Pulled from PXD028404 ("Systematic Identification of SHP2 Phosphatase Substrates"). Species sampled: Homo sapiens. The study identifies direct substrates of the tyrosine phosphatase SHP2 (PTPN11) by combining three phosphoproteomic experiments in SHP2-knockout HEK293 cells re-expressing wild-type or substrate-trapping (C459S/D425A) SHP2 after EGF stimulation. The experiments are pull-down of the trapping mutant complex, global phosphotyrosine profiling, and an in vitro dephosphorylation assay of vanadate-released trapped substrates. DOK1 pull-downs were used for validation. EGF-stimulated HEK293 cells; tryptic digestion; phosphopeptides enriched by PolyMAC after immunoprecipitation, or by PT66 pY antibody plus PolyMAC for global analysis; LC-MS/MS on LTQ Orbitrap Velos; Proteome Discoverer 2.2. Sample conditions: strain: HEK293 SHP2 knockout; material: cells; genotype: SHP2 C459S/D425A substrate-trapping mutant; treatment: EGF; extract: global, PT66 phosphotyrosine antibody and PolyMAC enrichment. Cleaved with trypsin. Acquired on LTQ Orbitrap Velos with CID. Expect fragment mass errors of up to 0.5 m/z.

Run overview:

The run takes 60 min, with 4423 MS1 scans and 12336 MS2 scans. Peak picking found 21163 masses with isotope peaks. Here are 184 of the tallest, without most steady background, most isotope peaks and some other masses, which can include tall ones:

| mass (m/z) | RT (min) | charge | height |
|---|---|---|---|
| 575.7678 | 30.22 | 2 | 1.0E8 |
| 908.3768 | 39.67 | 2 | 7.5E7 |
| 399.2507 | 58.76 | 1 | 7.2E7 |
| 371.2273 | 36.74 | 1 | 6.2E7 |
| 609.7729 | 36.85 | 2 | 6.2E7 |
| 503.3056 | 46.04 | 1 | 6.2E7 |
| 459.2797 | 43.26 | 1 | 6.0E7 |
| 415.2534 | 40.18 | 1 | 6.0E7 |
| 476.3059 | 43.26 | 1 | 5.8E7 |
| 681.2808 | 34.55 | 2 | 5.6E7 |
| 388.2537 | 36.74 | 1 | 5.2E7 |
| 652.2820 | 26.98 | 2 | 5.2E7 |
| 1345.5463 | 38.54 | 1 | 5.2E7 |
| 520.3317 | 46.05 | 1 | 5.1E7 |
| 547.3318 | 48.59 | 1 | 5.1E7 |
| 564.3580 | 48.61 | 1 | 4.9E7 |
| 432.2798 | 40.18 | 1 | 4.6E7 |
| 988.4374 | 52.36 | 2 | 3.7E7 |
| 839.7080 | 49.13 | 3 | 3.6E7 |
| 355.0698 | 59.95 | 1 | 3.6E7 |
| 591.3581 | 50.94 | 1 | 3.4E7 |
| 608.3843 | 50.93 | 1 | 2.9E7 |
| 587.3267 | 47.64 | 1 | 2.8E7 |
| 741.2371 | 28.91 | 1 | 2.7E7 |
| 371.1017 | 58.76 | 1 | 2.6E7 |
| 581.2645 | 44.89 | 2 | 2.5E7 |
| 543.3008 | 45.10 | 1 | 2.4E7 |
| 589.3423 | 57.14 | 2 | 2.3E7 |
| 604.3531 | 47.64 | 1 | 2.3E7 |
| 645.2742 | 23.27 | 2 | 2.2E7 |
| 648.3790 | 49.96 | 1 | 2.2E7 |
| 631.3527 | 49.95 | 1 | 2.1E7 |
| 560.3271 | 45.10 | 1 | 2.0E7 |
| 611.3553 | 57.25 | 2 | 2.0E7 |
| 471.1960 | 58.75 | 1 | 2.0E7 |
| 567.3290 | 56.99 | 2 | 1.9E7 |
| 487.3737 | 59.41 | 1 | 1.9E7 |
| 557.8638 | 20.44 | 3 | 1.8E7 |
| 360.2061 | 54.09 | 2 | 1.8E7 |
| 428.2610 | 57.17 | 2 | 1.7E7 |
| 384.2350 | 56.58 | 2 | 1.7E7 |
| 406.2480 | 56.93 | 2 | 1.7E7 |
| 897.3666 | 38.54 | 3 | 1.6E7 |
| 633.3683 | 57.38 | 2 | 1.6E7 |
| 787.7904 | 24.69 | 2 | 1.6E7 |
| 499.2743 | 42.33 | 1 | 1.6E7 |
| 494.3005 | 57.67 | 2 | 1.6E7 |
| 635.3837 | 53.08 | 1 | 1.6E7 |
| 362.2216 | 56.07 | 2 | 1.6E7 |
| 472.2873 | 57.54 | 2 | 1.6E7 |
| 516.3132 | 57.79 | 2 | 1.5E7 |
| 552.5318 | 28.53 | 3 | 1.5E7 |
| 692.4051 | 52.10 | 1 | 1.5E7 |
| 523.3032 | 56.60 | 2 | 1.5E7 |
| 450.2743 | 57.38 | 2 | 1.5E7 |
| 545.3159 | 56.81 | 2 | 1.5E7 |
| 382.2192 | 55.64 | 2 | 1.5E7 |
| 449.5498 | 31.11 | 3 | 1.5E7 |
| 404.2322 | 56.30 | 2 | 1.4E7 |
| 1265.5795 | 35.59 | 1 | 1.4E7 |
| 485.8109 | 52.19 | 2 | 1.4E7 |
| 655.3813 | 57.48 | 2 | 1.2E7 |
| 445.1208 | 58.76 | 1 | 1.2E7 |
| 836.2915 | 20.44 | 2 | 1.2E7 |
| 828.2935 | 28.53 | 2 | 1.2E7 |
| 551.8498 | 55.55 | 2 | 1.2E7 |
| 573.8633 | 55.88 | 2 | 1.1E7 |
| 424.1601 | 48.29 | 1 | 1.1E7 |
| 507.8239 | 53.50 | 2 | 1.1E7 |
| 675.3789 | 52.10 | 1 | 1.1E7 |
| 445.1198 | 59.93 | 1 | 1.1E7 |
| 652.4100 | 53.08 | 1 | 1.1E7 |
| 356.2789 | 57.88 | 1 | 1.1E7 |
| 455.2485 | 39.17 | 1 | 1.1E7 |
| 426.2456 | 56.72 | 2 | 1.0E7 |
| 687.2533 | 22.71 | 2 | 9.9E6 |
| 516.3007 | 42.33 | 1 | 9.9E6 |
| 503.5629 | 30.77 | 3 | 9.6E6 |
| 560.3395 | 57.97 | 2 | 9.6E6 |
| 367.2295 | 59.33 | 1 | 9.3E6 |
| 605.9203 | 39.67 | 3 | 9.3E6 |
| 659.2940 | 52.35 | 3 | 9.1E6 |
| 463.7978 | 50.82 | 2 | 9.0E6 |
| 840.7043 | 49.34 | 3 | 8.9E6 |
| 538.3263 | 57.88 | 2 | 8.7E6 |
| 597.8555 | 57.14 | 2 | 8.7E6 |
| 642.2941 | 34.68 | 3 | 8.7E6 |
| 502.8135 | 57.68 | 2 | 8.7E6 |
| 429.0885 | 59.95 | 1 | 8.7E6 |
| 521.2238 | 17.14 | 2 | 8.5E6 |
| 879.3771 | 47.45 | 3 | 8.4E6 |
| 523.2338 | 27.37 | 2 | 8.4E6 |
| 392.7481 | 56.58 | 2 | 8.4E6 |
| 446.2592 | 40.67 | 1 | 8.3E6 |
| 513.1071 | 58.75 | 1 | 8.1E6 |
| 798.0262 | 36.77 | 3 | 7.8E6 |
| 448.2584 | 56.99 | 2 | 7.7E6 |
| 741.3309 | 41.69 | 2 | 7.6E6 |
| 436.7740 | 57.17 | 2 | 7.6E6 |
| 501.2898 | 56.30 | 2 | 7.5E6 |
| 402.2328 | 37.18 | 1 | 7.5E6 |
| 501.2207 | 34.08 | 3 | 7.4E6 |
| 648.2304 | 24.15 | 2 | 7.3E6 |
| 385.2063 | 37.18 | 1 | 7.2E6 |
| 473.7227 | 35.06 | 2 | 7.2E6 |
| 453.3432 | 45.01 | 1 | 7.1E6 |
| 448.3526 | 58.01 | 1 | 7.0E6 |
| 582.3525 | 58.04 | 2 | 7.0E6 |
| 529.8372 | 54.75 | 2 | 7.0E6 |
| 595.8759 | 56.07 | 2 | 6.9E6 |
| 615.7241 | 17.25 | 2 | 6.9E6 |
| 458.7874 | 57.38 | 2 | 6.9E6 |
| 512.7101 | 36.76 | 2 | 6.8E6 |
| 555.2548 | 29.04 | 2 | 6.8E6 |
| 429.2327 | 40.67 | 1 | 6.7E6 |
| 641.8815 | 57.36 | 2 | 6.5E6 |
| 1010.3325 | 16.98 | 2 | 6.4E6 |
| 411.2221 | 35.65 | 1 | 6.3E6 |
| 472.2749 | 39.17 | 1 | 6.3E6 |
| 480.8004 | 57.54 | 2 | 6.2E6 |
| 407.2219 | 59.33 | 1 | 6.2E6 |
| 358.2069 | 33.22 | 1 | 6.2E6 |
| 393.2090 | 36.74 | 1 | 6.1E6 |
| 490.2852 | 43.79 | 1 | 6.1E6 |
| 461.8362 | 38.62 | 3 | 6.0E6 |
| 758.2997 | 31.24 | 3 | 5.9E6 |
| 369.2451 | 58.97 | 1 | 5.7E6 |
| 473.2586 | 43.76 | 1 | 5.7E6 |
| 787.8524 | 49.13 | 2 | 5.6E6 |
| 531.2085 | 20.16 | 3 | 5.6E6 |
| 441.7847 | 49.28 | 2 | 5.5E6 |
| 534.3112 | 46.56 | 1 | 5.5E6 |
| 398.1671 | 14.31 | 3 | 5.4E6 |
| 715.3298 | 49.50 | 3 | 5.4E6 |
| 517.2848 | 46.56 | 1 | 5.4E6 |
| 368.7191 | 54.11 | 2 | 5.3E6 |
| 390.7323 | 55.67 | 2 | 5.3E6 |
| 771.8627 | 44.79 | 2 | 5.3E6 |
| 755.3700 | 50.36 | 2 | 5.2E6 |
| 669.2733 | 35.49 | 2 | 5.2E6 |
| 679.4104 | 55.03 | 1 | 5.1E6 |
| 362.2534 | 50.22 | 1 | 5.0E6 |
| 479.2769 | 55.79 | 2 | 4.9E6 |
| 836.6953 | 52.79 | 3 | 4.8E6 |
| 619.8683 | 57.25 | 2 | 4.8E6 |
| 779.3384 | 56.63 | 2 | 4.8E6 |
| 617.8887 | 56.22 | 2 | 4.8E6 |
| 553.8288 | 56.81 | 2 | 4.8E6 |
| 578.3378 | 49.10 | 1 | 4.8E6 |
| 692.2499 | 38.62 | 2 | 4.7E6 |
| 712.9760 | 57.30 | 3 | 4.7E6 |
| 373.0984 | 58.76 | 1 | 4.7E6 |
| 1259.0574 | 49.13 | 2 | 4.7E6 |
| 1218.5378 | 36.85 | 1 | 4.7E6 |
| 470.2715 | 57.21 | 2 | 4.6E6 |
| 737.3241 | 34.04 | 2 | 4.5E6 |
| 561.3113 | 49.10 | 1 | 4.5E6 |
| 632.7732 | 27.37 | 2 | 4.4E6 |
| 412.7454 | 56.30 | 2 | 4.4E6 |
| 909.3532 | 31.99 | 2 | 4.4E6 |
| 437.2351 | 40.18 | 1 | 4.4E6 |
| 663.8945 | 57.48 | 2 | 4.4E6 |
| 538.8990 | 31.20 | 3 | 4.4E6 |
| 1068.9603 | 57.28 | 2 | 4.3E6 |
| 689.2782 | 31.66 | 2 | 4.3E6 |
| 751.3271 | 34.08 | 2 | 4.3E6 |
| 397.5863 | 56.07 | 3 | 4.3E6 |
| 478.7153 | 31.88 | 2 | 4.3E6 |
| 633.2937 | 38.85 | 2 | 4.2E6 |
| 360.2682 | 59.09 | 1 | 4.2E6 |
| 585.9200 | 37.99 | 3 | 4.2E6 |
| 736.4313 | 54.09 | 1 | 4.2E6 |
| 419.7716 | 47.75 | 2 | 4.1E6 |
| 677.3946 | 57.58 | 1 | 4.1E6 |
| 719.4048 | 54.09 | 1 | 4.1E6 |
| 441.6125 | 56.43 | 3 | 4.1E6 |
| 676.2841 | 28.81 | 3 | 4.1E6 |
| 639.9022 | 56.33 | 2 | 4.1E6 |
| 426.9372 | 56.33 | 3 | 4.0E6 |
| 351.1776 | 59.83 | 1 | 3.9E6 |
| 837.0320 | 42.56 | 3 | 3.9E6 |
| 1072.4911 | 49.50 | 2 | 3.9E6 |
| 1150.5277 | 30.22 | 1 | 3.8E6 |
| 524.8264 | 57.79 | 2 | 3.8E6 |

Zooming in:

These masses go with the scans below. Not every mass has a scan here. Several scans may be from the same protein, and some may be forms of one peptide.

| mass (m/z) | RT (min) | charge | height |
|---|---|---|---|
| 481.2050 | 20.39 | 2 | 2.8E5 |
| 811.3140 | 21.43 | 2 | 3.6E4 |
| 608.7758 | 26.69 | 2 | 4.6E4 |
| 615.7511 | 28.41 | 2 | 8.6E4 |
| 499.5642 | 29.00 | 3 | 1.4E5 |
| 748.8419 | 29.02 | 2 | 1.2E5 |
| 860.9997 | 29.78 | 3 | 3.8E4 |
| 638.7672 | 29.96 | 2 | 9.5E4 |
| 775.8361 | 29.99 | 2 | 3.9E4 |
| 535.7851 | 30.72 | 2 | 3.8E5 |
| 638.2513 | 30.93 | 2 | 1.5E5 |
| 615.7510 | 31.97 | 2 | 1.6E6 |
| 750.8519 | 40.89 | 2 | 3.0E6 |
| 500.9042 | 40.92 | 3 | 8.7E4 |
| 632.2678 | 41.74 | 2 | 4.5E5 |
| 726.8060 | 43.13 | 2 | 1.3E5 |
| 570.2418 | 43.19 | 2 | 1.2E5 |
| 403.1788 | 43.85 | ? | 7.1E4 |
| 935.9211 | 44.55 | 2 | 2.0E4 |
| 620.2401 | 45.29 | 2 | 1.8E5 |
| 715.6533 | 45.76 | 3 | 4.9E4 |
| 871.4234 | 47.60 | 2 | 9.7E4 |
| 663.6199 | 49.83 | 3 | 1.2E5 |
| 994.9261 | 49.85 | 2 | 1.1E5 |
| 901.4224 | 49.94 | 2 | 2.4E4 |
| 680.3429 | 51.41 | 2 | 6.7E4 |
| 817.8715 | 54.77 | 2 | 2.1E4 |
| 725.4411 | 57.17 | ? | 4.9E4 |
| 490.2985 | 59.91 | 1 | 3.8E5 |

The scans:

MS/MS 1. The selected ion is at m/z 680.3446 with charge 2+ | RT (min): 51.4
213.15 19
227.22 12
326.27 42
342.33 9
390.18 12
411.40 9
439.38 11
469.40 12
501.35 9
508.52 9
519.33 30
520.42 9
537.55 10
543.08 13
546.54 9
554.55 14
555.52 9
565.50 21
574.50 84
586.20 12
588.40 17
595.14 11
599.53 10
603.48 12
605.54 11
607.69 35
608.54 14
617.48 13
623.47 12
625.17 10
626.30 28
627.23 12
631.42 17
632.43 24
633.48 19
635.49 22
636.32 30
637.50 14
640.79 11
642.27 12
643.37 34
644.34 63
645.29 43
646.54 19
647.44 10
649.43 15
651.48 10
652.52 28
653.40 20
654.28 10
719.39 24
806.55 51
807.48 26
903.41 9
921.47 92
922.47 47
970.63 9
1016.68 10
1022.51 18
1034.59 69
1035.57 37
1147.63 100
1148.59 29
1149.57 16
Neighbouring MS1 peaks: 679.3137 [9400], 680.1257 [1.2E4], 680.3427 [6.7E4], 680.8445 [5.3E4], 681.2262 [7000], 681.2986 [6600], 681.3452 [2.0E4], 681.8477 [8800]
ID: IVLLDSSLEY[+79.9663]K
Confidence: 0.99
Source protein: T-complex protein 1 subunit gamma (CCT3, P49368)
Peak annotations: 213.15 (b2), 326.27 (b3), 390.18 (y2), 411.40 (a4), 439.38 (b4), 519.33 (y3), 520.42 (y3 isotope), 554.55 (b5), 574.50 (y9^2+), 623.47 (b6-H2O), 632.43 (y4), 719.39 (y5), 806.55 (y6), 807.48 (y6 isotope), 921.47 (y7), 922.47 (y7 isotope), 970.63 (b9), 1034.59 (y8), 1035.57 (y8 isotope), 1147.63 (y9), 1148.59 (y9 isotope)

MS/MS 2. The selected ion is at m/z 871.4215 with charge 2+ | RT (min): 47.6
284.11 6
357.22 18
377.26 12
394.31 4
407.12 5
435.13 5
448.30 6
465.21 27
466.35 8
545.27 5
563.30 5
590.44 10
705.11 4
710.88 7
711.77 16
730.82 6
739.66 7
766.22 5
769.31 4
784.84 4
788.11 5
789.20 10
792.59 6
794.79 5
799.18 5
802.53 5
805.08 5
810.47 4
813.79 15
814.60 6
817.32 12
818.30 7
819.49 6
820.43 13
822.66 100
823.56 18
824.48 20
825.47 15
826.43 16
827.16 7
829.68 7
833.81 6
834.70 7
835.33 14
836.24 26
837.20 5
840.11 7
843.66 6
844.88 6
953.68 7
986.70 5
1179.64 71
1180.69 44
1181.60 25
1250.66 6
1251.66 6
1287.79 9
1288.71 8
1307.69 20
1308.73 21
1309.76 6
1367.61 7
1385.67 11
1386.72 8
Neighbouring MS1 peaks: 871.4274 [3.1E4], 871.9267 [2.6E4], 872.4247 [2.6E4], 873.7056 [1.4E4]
ID: S[+79.9663]PGLGAPEEPQEIPLK
Confidence: 0.99
Source protein: Sal-like protein 3 (SALL3, Q9BXA9)
Peak annotations: 357.22 (y3), 394.31 (b5-H3PO4), 407.12 (a4), 435.13 (b4), 465.21 (b6-H3PO4), 466.35 (b6-H3PO4 isotope), 545.27 (b6-H2O), 563.30 (b6), 590.44 (y10^2+), 710.88 (y13^2+), 788.11 (y15^2+), 789.20 (b8), 820.43 (b9-H3PO4), 822.66 (prec-H3PO4^2+), 824.48 (y7), 1179.64 (y10), 1180.69 (y10 isotope), 1250.66 (y11), 1251.66 (y11 isotope), 1307.69 (y12), 1367.61 (b13-H2O), 1385.67 (b13), 1386.72 (b13 isotope)

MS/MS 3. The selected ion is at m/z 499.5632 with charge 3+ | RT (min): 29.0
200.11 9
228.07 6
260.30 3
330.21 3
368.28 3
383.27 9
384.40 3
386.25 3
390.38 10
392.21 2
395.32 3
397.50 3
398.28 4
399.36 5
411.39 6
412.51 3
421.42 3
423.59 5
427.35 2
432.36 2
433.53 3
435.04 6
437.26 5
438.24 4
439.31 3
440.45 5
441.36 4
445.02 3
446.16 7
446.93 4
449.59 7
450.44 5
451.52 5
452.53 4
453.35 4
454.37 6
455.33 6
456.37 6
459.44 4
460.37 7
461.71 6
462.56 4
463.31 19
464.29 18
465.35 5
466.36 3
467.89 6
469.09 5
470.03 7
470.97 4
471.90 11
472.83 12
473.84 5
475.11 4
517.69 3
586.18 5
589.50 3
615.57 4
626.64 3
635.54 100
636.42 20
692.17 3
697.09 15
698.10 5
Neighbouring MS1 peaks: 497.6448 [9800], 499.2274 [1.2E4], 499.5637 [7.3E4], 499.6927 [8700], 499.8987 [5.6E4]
ID: NIVHNY[+79.9663]SEAEIK
Confidence: 0.90
Next best: NIVHNYS[+79.9663]EAEIK, probability 0.05
Source protein: Epsin-1 (EPN1, Q9Y6I3) (or a close relative)
Peak annotations (first sequence): 200.11 (a2), 228.07 (b2), 260.30 (y2), 635.54 (y10^2+)

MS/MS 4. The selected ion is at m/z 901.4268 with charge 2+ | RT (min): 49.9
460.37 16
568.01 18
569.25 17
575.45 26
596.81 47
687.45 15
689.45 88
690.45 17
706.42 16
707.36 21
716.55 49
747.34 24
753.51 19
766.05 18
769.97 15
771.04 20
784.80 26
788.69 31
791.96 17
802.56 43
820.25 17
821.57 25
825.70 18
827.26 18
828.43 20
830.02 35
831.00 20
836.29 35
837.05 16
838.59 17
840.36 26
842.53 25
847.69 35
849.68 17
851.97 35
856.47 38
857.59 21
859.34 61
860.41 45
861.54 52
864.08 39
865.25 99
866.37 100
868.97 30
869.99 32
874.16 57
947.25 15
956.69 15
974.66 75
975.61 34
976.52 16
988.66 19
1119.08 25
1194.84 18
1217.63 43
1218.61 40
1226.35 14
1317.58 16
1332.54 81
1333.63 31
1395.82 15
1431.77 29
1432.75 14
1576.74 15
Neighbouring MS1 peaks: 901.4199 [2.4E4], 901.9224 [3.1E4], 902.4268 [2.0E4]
ID: LLGSVDY[+79.9663]DGINDAITR
Confidence: 0.99
Source protein: Phosphatidylinositol 4-phosphate 3-kinase C2 domain-containing subunit beta (PIK3C2B, O00750)
Peak annotations: 460.37 (y4), 575.45 (y5), 689.45 (y6), 690.45 (y6 isotope), 716.55 (y12^2+), 788.69 (y14^2+), 802.56 (y7), 828.43 (b7), 842.53 (y8-NH3), 859.34 (y8), 974.66 (y9), 975.61 (y9 isotope), 1217.63 (y10), 1218.61 (y10 isotope), 1332.54 (y11), 1333.63 (y11 isotope), 1395.82 (b13-H2O), 1431.77 (y12), 1432.75 (y12 isotope)

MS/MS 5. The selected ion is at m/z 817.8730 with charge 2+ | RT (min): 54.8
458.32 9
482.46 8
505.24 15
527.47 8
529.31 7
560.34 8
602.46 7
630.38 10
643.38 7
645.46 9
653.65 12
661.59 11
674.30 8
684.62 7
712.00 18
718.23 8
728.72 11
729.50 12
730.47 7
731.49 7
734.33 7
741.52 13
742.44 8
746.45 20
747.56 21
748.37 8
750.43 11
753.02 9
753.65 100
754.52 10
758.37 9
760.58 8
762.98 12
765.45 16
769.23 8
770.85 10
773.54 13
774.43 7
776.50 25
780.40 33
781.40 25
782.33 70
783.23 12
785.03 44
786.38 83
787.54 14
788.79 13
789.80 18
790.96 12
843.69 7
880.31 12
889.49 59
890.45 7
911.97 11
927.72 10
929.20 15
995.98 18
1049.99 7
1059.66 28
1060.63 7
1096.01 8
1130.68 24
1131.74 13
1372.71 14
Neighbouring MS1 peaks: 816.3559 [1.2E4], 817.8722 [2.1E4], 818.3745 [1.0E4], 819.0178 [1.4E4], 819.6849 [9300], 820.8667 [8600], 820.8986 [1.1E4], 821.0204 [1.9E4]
ID: DM[+15.9949]LEAGILDTY[+79.9663]LGK
Confidence: 0.98
Source protein: T-complex protein 1 subunit theta (CCT8, P50990)
Peak annotations: 505.24 (b4), 560.34 (y4), 630.38 (y11^2+), 643.38 (y5-H2O), 746.45 (b7), 758.37 (y6-H2O), 760.58 (y13^2+), 776.50 (y6), 889.49 (y7), 890.45 (y7 isotope), 1059.66 (y9), 1060.63 (y9 isotope), 1130.68 (y10), 1131.74 (y10 isotope), 1372.71 (y12)

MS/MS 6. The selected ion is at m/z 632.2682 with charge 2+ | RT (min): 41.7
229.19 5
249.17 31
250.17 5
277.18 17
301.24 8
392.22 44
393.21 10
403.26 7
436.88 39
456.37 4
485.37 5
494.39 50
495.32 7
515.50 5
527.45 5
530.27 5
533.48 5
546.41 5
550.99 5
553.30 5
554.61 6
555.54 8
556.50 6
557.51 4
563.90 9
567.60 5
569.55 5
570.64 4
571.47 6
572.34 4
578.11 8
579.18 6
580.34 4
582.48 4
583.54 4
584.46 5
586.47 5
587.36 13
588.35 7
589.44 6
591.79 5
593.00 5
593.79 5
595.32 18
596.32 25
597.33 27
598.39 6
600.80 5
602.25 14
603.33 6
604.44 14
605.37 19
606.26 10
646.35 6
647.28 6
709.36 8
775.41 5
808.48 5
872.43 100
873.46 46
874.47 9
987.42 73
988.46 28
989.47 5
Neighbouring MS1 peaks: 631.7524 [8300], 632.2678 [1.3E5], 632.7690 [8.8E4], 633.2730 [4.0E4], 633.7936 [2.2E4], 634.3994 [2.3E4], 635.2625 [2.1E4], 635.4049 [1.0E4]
ID: YLDPEY[+79.9663]IDR
Confidence: 0.99
Source protein: Dynactin subunit 3 (DCTN3, O75935)
Peak annotations: 249.17 (a2), 277.18 (b2), 392.22 (b3), 393.21 (b3 isotope), 403.26 (y3), 436.88 (y6^2+), 494.39 (y7^2+), 646.35 (y4), 775.41 (y5), 872.43 (y6), 873.46 (y6 isotope), 987.42 (y7), 988.46 (y7 isotope)

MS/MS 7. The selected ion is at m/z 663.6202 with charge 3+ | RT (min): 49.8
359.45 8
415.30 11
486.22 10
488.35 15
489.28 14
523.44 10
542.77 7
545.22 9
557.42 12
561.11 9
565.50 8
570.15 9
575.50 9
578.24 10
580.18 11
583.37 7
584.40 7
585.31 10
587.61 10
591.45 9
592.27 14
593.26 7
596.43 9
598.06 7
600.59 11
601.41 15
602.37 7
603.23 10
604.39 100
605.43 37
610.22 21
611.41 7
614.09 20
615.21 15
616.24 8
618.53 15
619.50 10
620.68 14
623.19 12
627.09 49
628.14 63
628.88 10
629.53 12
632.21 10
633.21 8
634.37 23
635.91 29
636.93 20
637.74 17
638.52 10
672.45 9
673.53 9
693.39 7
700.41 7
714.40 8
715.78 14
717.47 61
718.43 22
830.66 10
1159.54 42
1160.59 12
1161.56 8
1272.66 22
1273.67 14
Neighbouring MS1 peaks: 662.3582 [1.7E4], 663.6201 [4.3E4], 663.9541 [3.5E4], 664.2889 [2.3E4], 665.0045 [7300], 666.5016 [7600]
ID: AEDGSVIDY[+79.9663]ELIDQDAR
Confidence: 0.85
Next best: other, probability 0.15
Source protein: Annexin A2 (ANXA2, P07355)
Peak annotations: 359.45 (y6^2+), 604.39 (y5), 605.43 (y5 isotope), 628.14 (b11-H2O^2+), 672.45 (b7), 693.39 (b12^2+), 700.41 (y6-NH3), 715.78 (y11^2+), 717.47 (y6), 718.43 (y6 isotope), 830.66 (y7), 1159.54 (b10), 1160.59 (b10 isotope), 1272.66 (b11), 1273.67 (b11 isotope)

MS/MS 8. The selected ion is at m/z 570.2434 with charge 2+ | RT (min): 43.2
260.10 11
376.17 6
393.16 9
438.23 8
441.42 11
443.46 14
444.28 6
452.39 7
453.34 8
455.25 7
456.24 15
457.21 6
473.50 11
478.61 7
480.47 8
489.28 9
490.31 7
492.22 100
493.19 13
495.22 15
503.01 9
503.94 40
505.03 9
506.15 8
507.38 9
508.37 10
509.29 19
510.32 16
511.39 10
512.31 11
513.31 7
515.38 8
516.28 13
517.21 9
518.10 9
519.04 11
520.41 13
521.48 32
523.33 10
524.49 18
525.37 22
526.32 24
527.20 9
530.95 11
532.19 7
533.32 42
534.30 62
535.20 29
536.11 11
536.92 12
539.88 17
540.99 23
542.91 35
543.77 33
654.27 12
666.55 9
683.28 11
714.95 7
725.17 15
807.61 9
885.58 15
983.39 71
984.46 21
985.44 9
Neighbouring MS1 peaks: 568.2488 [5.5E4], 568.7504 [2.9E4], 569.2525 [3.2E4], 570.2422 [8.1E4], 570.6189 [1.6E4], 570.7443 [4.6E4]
ID: no reliable match

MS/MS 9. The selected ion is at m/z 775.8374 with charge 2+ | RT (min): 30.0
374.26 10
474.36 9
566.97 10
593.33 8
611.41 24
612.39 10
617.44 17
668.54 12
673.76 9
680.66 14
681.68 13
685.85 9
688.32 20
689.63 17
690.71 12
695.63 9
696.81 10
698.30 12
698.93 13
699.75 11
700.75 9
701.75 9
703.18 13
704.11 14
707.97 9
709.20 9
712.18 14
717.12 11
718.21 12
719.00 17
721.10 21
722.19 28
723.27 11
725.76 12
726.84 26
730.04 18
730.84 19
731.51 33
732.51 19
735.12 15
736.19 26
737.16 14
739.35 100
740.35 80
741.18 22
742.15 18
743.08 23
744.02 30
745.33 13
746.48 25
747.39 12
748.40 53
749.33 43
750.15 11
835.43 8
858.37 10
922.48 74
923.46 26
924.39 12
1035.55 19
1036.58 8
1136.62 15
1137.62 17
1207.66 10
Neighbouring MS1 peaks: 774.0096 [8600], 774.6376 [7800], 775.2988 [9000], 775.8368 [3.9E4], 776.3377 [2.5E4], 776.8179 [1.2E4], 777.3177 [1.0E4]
ID: AGAGSATLSM[+15.9949]AY[+79.9663]AGAR
Confidence: 0.99
Source protein: Malate dehydrogenase, mitochondrial (MDH2, P40926)
Peak annotations: 374.26 (y4), 611.41 (b8-H2O), 612.39 (b8-H2O isotope), 617.44 (y5), 688.32 (y6), 712.18 (y14^2+), 731.51 (y15-H2O^2+), 835.43 (y7), 922.48 (y8), 923.46 (y8 isotope), 1035.55 (y9), 1036.58 (y9 isotope), 1136.62 (y10), 1207.66 (y11)

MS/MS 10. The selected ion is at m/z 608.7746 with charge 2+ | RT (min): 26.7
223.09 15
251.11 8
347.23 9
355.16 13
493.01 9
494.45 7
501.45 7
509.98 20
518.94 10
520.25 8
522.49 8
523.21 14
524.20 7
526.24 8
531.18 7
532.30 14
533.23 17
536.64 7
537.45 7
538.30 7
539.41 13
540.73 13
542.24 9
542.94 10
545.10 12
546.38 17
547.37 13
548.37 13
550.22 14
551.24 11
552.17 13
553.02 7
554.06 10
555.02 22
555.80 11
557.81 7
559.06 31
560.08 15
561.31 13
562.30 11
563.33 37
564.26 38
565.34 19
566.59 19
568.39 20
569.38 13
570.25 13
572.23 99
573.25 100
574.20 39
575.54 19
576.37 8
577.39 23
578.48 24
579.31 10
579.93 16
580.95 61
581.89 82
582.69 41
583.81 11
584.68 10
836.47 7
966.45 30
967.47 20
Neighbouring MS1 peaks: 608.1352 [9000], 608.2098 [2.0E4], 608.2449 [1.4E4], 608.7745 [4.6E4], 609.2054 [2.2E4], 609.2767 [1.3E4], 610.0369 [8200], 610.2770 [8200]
ID: HINEVY[+79.9663]YAK
Confidence: 0.60
Next best: HINEVYY[+79.9663]AK, probability 0.30
Source protein: Dual specificity tyrosine-phosphorylation-regulated kinase 1A (DYRK1A, Q13627) (or a close relative)
Peak annotations (first sequence): 223.09 (a2), 251.11 (b2), 347.23 (b3-H2O), 494.45 (b4), 531.18 (y8-H2O^2+), 836.47 (b6), 966.45 (y7), 967.47 (y7 isotope)

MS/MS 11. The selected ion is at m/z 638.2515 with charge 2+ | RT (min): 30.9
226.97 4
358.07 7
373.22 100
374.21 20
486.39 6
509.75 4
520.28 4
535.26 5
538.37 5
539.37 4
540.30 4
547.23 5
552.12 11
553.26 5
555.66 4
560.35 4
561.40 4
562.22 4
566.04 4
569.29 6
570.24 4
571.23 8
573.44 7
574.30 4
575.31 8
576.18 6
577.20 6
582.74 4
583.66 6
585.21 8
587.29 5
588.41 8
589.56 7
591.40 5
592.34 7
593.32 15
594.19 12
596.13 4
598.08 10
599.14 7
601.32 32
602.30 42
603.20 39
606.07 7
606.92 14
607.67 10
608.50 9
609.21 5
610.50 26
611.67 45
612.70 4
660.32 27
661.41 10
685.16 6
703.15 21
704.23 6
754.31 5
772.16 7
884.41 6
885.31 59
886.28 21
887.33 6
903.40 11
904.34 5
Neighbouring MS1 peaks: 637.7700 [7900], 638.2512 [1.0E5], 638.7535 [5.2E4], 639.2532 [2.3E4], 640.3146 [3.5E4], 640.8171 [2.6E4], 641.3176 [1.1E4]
ID: [-17.0265]-QM[+15.9949]NY[+79.9663]SSLPEK
Confidence: 0.99
Source protein: Ras-related protein Rap-2c (RAP2C, Q9Y3L5)
Peak annotations: 373.22 (y3), 374.21 (y3 isotope), 486.39 (y4), 598.08 (b4-H2O), 660.32 (y6), 661.41 (y6 isotope), 685.16 (b5-H2O), 703.15 (b5), 704.23 (b5 isotope), 772.16 (b6-H2O), 885.31 (b7-H2O), 903.40 (y7), 904.34 (y7 isotope)

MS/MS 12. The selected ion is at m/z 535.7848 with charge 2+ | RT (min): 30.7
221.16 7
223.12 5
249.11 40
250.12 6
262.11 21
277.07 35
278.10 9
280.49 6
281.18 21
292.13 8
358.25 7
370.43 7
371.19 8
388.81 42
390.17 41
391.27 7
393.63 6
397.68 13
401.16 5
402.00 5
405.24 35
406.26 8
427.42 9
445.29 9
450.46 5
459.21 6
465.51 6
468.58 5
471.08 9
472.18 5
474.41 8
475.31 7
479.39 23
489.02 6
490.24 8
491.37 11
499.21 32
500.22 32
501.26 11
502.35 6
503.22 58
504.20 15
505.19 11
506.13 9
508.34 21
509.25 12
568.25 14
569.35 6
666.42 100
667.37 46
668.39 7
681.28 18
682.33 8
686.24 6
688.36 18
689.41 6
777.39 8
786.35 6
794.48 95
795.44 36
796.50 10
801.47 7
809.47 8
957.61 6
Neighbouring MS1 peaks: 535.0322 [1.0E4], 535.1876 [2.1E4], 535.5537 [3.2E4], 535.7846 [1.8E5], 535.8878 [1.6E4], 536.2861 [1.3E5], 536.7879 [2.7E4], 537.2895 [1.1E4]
ID: IYQYIQSR
Confidence: 0.99
Source protein: Dual specificity tyrosine-phosphorylation-regulated kinase 1A (DYRK1A, Q13627) (or a close relative)
Peak annotations: 249.11 (a2), 262.11 (y2), 277.07 (b2), 390.17 (y3), 391.27 (y3 isotope), 397.68 (y6^2+), 405.24 (b3), 406.26 (b3 isotope), 479.39 (y7^2+), 503.22 (y4), 504.20 (y4 isotope), 568.25 (b4), 569.35 (b4 isotope), 666.42 (y5), 667.37 (y5 isotope), 681.28 (b5), 682.33 (b5 isotope), 777.39 (y6-NH3), 794.48 (y6), 795.44 (y6 isotope), 809.47 (b6)

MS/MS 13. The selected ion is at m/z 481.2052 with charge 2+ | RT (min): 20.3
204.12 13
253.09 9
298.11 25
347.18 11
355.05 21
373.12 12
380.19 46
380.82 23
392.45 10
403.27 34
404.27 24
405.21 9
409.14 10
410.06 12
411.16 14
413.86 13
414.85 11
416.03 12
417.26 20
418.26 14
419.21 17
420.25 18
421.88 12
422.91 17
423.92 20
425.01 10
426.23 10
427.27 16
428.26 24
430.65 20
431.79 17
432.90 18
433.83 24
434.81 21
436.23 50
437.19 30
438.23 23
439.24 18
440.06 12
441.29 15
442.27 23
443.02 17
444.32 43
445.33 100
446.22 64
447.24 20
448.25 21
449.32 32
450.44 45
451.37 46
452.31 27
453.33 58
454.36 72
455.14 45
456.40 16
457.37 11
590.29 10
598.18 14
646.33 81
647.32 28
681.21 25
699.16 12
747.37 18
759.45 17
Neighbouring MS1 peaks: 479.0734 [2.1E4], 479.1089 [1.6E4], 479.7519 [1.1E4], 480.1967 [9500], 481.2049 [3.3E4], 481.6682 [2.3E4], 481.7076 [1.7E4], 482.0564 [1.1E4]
ID: DSLY[+79.9663]AQGK
Confidence: 0.60
Next best: DSIDLY[+79.9663]R, probability 0.25
Source protein: Large ribosomal subunit protein eL42 (RPL36A, P83881), if the peptide is right
Peak annotations (first sequence): 204.12 (y2), 298.11 (b3-H2O), 380.19 (y6^2+), 403.27 (y4), 646.33 (y5), 647.32 (y5 isotope), 759.45 (y6)

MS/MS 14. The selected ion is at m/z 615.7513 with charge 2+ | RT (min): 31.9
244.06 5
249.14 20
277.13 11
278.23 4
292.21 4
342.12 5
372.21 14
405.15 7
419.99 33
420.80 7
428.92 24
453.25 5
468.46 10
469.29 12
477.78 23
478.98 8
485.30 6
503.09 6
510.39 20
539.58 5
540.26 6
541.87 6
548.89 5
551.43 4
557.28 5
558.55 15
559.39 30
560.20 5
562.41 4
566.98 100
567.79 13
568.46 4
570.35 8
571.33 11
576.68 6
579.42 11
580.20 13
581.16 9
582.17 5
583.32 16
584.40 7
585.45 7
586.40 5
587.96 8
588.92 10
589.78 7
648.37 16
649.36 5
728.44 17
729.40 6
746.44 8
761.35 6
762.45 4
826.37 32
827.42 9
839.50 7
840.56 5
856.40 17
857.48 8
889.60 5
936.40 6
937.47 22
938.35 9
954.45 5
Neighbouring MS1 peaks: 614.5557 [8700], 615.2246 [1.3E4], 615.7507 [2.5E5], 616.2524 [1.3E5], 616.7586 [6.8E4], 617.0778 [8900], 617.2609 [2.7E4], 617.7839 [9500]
Compared with scan 12, this peptide measures about 159.93 Da heavier. Recurring here: that scan's b2. Moved by the same mass, divided by the ion's charge: that scan's y5 to 826.37, y6 to 954.45, y6^2+ to 477.78, y7^2+ to 559.39.
ID: IYQY[+79.9663]IQS[+79.9663]R
Confidence: 0.99
Source protein: Dual specificity tyrosine-phosphorylation-regulated kinase 1A (DYRK1A, Q13627) (or a close relative)
Peak annotations: 244.06 (y2-H3PO4), 249.14 (a2), 277.13 (b2), 342.12 (y2), 372.21 (y3-H3PO4), 428.92 (y6-H3PO4^2+), 453.25 (y3-NH3), 477.78 (y6^2+), 485.30 (y4-H3PO4), 510.39 (y7-H3PO4^2+), 559.39 (y7^2+), 566.98 (prec-H3PO4^2+), 583.32 (y4), 584.40 (y4 isotope), 648.37 (b4), 649.36 (b4 isotope), 728.44 (y5-H3PO4), 729.40 (y5-H3PO4 isotope), 761.35 (b5), 826.37 (y5), 827.42 (y5 isotope), 856.40 (y6-H3PO4), 857.48 (y6-H3PO4 isotope), 889.60 (b6), 936.40 (y6-H2O), 937.47 (y6-NH3), 938.35 (y6-NH3 isotope), 954.45 (y6)

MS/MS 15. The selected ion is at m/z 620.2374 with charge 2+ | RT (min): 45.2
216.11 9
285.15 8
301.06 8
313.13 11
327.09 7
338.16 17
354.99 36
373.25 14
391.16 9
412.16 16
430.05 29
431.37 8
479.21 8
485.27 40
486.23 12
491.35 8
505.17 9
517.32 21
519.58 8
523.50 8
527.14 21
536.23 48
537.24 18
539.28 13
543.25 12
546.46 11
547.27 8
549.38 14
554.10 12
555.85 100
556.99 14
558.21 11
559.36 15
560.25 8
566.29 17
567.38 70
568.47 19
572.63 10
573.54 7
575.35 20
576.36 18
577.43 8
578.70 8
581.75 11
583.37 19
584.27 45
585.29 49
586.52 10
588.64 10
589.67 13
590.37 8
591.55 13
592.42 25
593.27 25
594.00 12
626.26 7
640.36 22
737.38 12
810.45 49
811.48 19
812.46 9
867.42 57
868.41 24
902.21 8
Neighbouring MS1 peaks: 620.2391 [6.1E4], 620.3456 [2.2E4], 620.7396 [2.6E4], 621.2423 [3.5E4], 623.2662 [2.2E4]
ID: [+42.0106]-SY[+79.9663]GPLDM[+15.9949]YR
Confidence: 0.99
Source protein: Syntaxin-12 (STX12, Q86Y82)
Peak annotations: 338.16 (y2), 354.99 (b2-H2O), 412.16 (b3-H2O), 430.05 (b3), 485.27 (y3), 486.23 (y3 isotope), 527.14 (b4), 555.85 (y8^2+), 640.36 (b5), 810.45 (y6), 811.48 (y6 isotope), 867.42 (y7), 868.41 (y7 isotope)

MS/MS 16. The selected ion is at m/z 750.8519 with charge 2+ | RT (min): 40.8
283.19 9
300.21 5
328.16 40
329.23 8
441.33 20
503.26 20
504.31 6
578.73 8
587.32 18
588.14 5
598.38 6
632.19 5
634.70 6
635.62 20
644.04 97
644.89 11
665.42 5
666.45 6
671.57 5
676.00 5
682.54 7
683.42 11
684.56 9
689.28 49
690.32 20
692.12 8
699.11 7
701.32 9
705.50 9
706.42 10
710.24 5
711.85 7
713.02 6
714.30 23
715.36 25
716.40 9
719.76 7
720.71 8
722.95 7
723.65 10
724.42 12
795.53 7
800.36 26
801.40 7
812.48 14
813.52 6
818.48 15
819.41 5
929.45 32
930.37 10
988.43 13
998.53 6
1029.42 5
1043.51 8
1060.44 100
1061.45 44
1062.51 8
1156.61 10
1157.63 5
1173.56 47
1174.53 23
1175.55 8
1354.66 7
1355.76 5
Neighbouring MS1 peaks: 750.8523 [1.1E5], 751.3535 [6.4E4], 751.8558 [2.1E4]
ID: DVIINQEGEY[+79.9663]IK
Confidence: 0.99
Source protein: Echinoderm microtubule-associated protein-like 4 (EML4, Q9HC35)
Peak annotations: 300.21 (a3), 328.16 (b3), 441.33 (b4), 503.26 (y3), 504.31 (y3 isotope), 587.32 (y9^2+), 632.19 (y4), 644.04 (y10^2+), 665.42 (b6-H2O), 666.45 (b6-NH3), 683.42 (b6), 689.28 (y5), 690.32 (y5 isotope), 795.53 (b7-NH3), 800.36 (y6-H2O), 812.48 (b7), 813.52 (b7 isotope), 818.48 (y6), 819.41 (y6 isotope), 998.53 (b9), 1043.51 (y8-NH3), 1060.44 (y8), 1061.45 (y8 isotope), 1156.61 (y9-NH3), 1157.63 (y9-NH3 isotope), 1173.56 (y9), 1174.53 (y9 isotope), 1354.66 (b11), 1355.76 (b11 isotope)

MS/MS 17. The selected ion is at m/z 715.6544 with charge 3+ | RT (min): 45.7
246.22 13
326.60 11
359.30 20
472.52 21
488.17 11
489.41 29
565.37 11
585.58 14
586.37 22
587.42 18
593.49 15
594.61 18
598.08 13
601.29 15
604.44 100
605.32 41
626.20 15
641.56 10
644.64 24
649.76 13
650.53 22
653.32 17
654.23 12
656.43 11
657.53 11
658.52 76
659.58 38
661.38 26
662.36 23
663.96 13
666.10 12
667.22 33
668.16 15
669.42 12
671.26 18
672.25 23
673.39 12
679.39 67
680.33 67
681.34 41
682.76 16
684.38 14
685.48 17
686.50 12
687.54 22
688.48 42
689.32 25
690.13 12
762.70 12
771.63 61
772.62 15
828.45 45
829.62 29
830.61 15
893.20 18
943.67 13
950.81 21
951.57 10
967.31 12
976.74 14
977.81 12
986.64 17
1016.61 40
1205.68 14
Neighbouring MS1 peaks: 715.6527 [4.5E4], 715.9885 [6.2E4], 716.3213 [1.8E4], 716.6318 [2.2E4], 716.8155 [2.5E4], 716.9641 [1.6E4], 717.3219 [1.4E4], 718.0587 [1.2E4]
Against scan 7, this peptide measures about 156.10 Da heavier. The peaks in common include scan 7's y5 and y6^2+. Moved by the same mass, divided by the ion's charge: that scan's b7 to 828.45 (b8 here), b12^2+ to 771.63 (b13^2+ here).
ID: RAEDGSVIDY[+79.9663]ELIDQDAR
Confidence: 0.98
Source protein: Annexin A2 (ANXA2, P07355)
Peak annotations: 246.22 (y2), 359.30 (y6^2+), 472.52 (b9^2+ or b4), 489.41 (y4), 586.37 (y5-H2O), 604.44 (y5), 605.32 (y5 isotope), 658.52 (b11^2+), 762.70 (b13-H2O^2+), 771.63 (b13^2+), 828.45 (b8), 829.62 (b8 isotope), 893.20 (b15^2+), 943.67 (b9), 950.81 (b16^2+ or y16-H2O^2+)

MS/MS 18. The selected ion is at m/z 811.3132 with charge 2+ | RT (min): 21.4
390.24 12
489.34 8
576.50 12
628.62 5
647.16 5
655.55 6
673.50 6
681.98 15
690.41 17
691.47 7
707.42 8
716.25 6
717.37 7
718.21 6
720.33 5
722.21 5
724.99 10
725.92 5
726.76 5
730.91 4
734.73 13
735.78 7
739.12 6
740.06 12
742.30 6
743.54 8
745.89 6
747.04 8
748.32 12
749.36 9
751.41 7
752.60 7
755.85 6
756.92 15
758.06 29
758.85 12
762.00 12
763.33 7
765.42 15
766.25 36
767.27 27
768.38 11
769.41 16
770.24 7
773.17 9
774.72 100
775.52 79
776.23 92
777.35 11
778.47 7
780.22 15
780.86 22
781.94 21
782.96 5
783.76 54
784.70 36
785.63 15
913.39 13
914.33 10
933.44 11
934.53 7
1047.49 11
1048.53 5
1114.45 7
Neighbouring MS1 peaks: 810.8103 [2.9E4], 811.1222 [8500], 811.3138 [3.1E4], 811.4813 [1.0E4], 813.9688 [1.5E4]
ID: EEADENY[+79.9663]NSVNTR with an M+1 precursor
Confidence: 0.90
Source protein: Syntaxin-4 (STX4, Q12846)
Peak annotations: 390.24 (y3), 489.34 (y4), 576.50 (y5), 681.98 (y11^2+), 690.41 (y6), 691.47 (y6 isotope), 913.39 (b7-H2O), 933.44 (y7), 934.53 (y7 isotope), 1047.49 (y8), 1048.53 (y8 isotope), 1114.45 (b9-H2O)

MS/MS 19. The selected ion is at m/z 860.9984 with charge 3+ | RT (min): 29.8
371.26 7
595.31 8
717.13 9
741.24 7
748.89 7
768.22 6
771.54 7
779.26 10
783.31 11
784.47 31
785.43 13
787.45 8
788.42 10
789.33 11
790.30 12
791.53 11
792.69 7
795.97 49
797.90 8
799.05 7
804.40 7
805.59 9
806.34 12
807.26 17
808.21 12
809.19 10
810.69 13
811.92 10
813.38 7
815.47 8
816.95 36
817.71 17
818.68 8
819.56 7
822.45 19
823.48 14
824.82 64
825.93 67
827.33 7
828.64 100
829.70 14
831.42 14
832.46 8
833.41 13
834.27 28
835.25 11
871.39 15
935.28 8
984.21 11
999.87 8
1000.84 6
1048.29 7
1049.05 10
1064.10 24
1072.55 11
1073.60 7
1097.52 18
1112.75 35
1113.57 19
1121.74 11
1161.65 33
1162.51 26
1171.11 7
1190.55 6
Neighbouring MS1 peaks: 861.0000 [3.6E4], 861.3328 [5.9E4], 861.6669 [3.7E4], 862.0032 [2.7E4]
ID: no reliable match

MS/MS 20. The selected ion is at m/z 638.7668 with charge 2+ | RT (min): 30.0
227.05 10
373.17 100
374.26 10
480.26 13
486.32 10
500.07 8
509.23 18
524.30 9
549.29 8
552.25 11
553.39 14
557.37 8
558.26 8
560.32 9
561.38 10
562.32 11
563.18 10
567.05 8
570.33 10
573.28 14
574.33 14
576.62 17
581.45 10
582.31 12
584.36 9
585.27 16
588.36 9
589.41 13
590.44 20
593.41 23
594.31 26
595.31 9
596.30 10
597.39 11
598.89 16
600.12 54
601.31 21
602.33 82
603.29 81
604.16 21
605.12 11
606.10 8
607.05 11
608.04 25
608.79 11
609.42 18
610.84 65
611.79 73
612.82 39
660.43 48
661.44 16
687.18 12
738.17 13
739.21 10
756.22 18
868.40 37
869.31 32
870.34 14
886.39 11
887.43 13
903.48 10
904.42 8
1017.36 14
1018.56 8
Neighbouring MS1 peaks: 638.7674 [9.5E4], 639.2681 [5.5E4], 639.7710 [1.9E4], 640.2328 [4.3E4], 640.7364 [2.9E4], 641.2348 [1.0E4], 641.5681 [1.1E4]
Compared with scan 11, the neutral mass is about 1.03 Da heavier. Recurring here: that scan's y3, y4, y6 and y7.
ID: QMNY[+79.9663]SSLPEK
Confidence: 0.99
Source protein: Ras-related protein Rap-2c (RAP2C, Q9Y3L5)
Peak annotations: 373.17 (y3), 486.32 (y4), 509.23 (y8^2+), 573.28 (y5), 600.12 (b4-NH3), 601.31 (b4-NH3 isotope), 660.43 (y6), 661.44 (y6 isotope), 687.18 (b5-NH3), 886.39 (b7-H2O or y7-NH3), 903.48 (y7), 1017.36 (y8), 1018.56 (y8 isotope)

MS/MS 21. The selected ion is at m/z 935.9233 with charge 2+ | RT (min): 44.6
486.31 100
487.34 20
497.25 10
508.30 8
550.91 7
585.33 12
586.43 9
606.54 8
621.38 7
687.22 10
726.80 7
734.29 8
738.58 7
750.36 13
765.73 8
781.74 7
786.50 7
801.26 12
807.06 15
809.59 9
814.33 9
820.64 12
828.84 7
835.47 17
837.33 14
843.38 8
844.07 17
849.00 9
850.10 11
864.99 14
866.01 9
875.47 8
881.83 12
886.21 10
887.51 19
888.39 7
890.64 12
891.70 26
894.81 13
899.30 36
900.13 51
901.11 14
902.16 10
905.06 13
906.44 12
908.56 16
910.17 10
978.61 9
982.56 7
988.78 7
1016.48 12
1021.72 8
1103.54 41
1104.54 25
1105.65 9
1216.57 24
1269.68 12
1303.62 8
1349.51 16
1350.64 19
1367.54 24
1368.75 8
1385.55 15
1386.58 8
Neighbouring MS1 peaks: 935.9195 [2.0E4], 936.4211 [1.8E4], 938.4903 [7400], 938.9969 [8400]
ID: TTYDSSLSSY[+79.9663]TVPLEK
Confidence: 0.65
Next best: TTYDSSLSS[+79.9663]YTVPLEK, probability 0.20; other, probability 0.15
Source protein: Ataxin-2-like protein (ATXN2L, Q8WWM7)
Peak annotations (first sequence): 486.31 (y4), 487.34 (y4 isotope), 585.33 (y5), 750.36 (b7-H2O), 837.33 (b8-H2O), 1016.48 (y8), 1103.54 (y9), 1104.54 (y9 isotope), 1216.57 (y10), 1303.62 (y11), 1367.54 (b12-H2O), 1385.55 (b12), 1386.58 (b12 isotope)

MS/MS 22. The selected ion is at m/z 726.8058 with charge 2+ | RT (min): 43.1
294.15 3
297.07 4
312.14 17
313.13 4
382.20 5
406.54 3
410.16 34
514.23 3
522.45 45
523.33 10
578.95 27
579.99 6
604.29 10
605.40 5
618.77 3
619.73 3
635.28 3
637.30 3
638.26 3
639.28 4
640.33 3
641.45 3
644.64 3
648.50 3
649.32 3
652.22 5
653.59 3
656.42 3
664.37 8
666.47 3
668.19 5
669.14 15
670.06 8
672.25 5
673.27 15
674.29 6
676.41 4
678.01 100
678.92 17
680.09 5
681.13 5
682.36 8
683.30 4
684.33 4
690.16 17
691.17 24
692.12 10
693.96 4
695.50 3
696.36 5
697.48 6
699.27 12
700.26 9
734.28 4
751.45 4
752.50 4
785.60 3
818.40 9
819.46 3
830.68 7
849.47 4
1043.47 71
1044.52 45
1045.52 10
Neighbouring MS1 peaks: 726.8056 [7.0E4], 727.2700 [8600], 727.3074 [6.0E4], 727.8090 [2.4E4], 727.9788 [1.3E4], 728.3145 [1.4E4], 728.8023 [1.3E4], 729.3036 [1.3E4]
ID: S[+79.9663]ELPQDVY[+79.9663]TIK
Confidence: 0.70
Next best: S[+79.9663]ELPQDVYT[+79.9663]IK, probability 0.25
Source protein: Serine/threonine-protein phosphatase 2A 56 kDa regulatory subunit delta isoform (PPP2R5D, Q14738)
Peak annotations (first sequence): 297.07 (b2), 312.14 (b3-H3PO4), 382.20 (a3), 410.16 (b3), 522.45 (y8^2+), 578.95 (y9^2+), 604.29 (y4), 605.40 (y4 isotope), 635.28 (b5), 652.22 (b6-H3PO4), 678.01 (prec-H3PO4^2+), 751.45 (b7-H3PO4), 818.40 (y6), 819.46 (y6 isotope), 849.47 (b7), 1043.47 (y8), 1044.52 (y8 isotope)

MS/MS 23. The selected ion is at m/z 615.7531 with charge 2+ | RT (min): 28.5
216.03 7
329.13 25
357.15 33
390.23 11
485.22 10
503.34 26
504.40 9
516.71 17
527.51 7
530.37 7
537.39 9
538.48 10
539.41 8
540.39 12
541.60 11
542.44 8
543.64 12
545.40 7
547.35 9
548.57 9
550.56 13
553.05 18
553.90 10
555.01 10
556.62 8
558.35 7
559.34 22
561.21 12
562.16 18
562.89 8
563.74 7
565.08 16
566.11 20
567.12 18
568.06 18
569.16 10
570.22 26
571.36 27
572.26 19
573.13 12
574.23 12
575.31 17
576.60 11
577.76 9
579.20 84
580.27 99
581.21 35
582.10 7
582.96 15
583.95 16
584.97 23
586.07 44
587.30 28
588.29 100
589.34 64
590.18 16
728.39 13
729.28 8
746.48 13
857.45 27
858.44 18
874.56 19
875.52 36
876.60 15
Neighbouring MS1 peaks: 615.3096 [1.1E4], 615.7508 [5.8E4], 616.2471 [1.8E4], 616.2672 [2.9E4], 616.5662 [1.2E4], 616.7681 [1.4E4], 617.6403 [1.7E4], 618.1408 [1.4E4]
Against scan 12, the neutral mass is about 159.94 Da heavier. Shared peaks include that scan's y3 and y4. Shifted by that mass, divided by the ion's charge: that scan's y7^2+ to 559.34.
ID: IY[+79.9663]QY[+79.9663]IQSR
Confidence: 0.90
Source protein: Dual specificity tyrosine-phosphorylation-regulated kinase 1A (DYRK1A, Q13627) (or a close relative)
Peak annotations: 329.13 (a2), 357.15 (b2), 390.23 (y3), 485.22 (b3), 503.34 (y4), 504.40 (y4 isotope), 559.34 (y7^2+), 728.39 (b4 or y5-H2O), 746.48 (y5), 874.56 (y6)

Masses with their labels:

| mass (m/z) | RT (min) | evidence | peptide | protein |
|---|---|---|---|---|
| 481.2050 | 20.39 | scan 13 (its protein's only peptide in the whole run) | DSLY[+79.9663]AQGK (uncertain) | RPL36A, if the peptide is right (rests on one peptide) |
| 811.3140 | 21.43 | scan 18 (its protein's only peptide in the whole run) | EEADENY[+79.9663]NSVNTR with an M+1 precursor | STX4 (rests on one peptide) |
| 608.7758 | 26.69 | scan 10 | HINEVY[+79.9663]YAK (site uncertain) | DYRK1A (or a close relative) |
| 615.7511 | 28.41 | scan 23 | IY[+79.9663]QY[+79.9663]IQSR | DYRK1A (or a close relative) |
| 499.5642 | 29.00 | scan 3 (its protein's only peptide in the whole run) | NIVHNY[+79.9663]SEAEIK (site uncertain) | EPN1 (or a close relative) (rests on one peptide) |
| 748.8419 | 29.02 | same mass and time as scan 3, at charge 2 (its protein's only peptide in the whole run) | NIVHNY[+79.9663]SEAEIK (site uncertain) | EPN1 (or a close relative) (rests on one peptide) |
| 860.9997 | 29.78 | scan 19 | unknown | - |
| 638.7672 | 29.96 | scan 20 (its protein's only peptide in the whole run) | QMNY[+79.9663]SSLPEK | RAP2C (rests on one peptide) |
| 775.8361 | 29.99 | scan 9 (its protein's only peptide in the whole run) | AGAGSATLSM[+15.9949]AY[+79.9663]AGAR | MDH2 (rests on one peptide) |
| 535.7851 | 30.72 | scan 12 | IYQYIQSR | DYRK1A (or a close relative) |
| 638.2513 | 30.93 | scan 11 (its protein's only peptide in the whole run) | [-17.0265]-QM[+15.9949]NY[+79.9663]SSLPEK | RAP2C (rests on one peptide) |
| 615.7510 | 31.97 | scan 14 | IYQY[+79.9663]IQS[+79.9663]R | DYRK1A (or a close relative) |
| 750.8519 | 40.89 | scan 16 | DVIINQEGEY[+79.9663]IK | EML4 |
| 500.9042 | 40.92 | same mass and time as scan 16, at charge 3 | DVIINQEGEY[+79.9663]IK | EML4 |
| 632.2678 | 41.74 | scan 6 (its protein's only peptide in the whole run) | YLDPEY[+79.9663]IDR | DCTN3 (rests on one peptide) |
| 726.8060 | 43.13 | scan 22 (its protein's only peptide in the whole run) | S[+79.9663]ELPQDVY[+79.9663]TIK (site uncertain) | PPP2R5D (rests on one peptide) |
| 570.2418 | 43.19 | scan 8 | unknown | - |
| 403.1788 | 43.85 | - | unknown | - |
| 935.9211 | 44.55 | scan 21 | TTYDSSLSSY[+79.9663]TVPLEK (site uncertain) | ATXN2L |
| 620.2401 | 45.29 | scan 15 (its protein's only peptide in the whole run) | [+42.0106]-SY[+79.9663]GPLDM[+15.9949]YR | STX12 (rests on one peptide) |
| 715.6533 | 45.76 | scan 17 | RAEDGSVIDY[+79.9663]ELIDQDAR | ANXA2 |
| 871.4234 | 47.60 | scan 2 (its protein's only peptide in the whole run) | S[+79.9663]PGLGAPEEPQEIPLK | SALL3 (rests on one peptide) |
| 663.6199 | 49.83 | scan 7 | AEDGSVIDY[+79.9663]ELIDQDAR | ANXA2 |
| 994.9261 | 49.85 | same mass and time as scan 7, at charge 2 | AEDGSVIDY[+79.9663]ELIDQDAR | ANXA2 |
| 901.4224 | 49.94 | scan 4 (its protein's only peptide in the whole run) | LLGSVDY[+79.9663]DGINDAITR | PIK3C2B (rests on one peptide) |
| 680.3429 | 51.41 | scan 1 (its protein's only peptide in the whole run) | IVLLDSSLEY[+79.9663]K | CCT3 (rests on one peptide) |
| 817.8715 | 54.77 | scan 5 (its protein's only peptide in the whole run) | DM[+15.9949]LEAGILDTY[+79.9663]LGK | CCT8 (rests on one peptide) |
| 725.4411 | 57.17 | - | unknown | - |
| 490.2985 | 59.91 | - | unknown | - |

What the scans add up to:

- Scans 7 and 17: 2 peptides of Annexin A2 (ANXA2, P07355). These scans cover residues 179-196 of its 339 residues.
- Scans 10, 12, 14 and 23: 2 peptides of Dual specificity tyrosine-phosphorylation-regulated kinase 1A (DYRK1A, Q13627). These scans cover residues 106-114 and 318-325 of its 763 residues. Each could also come from a close relative.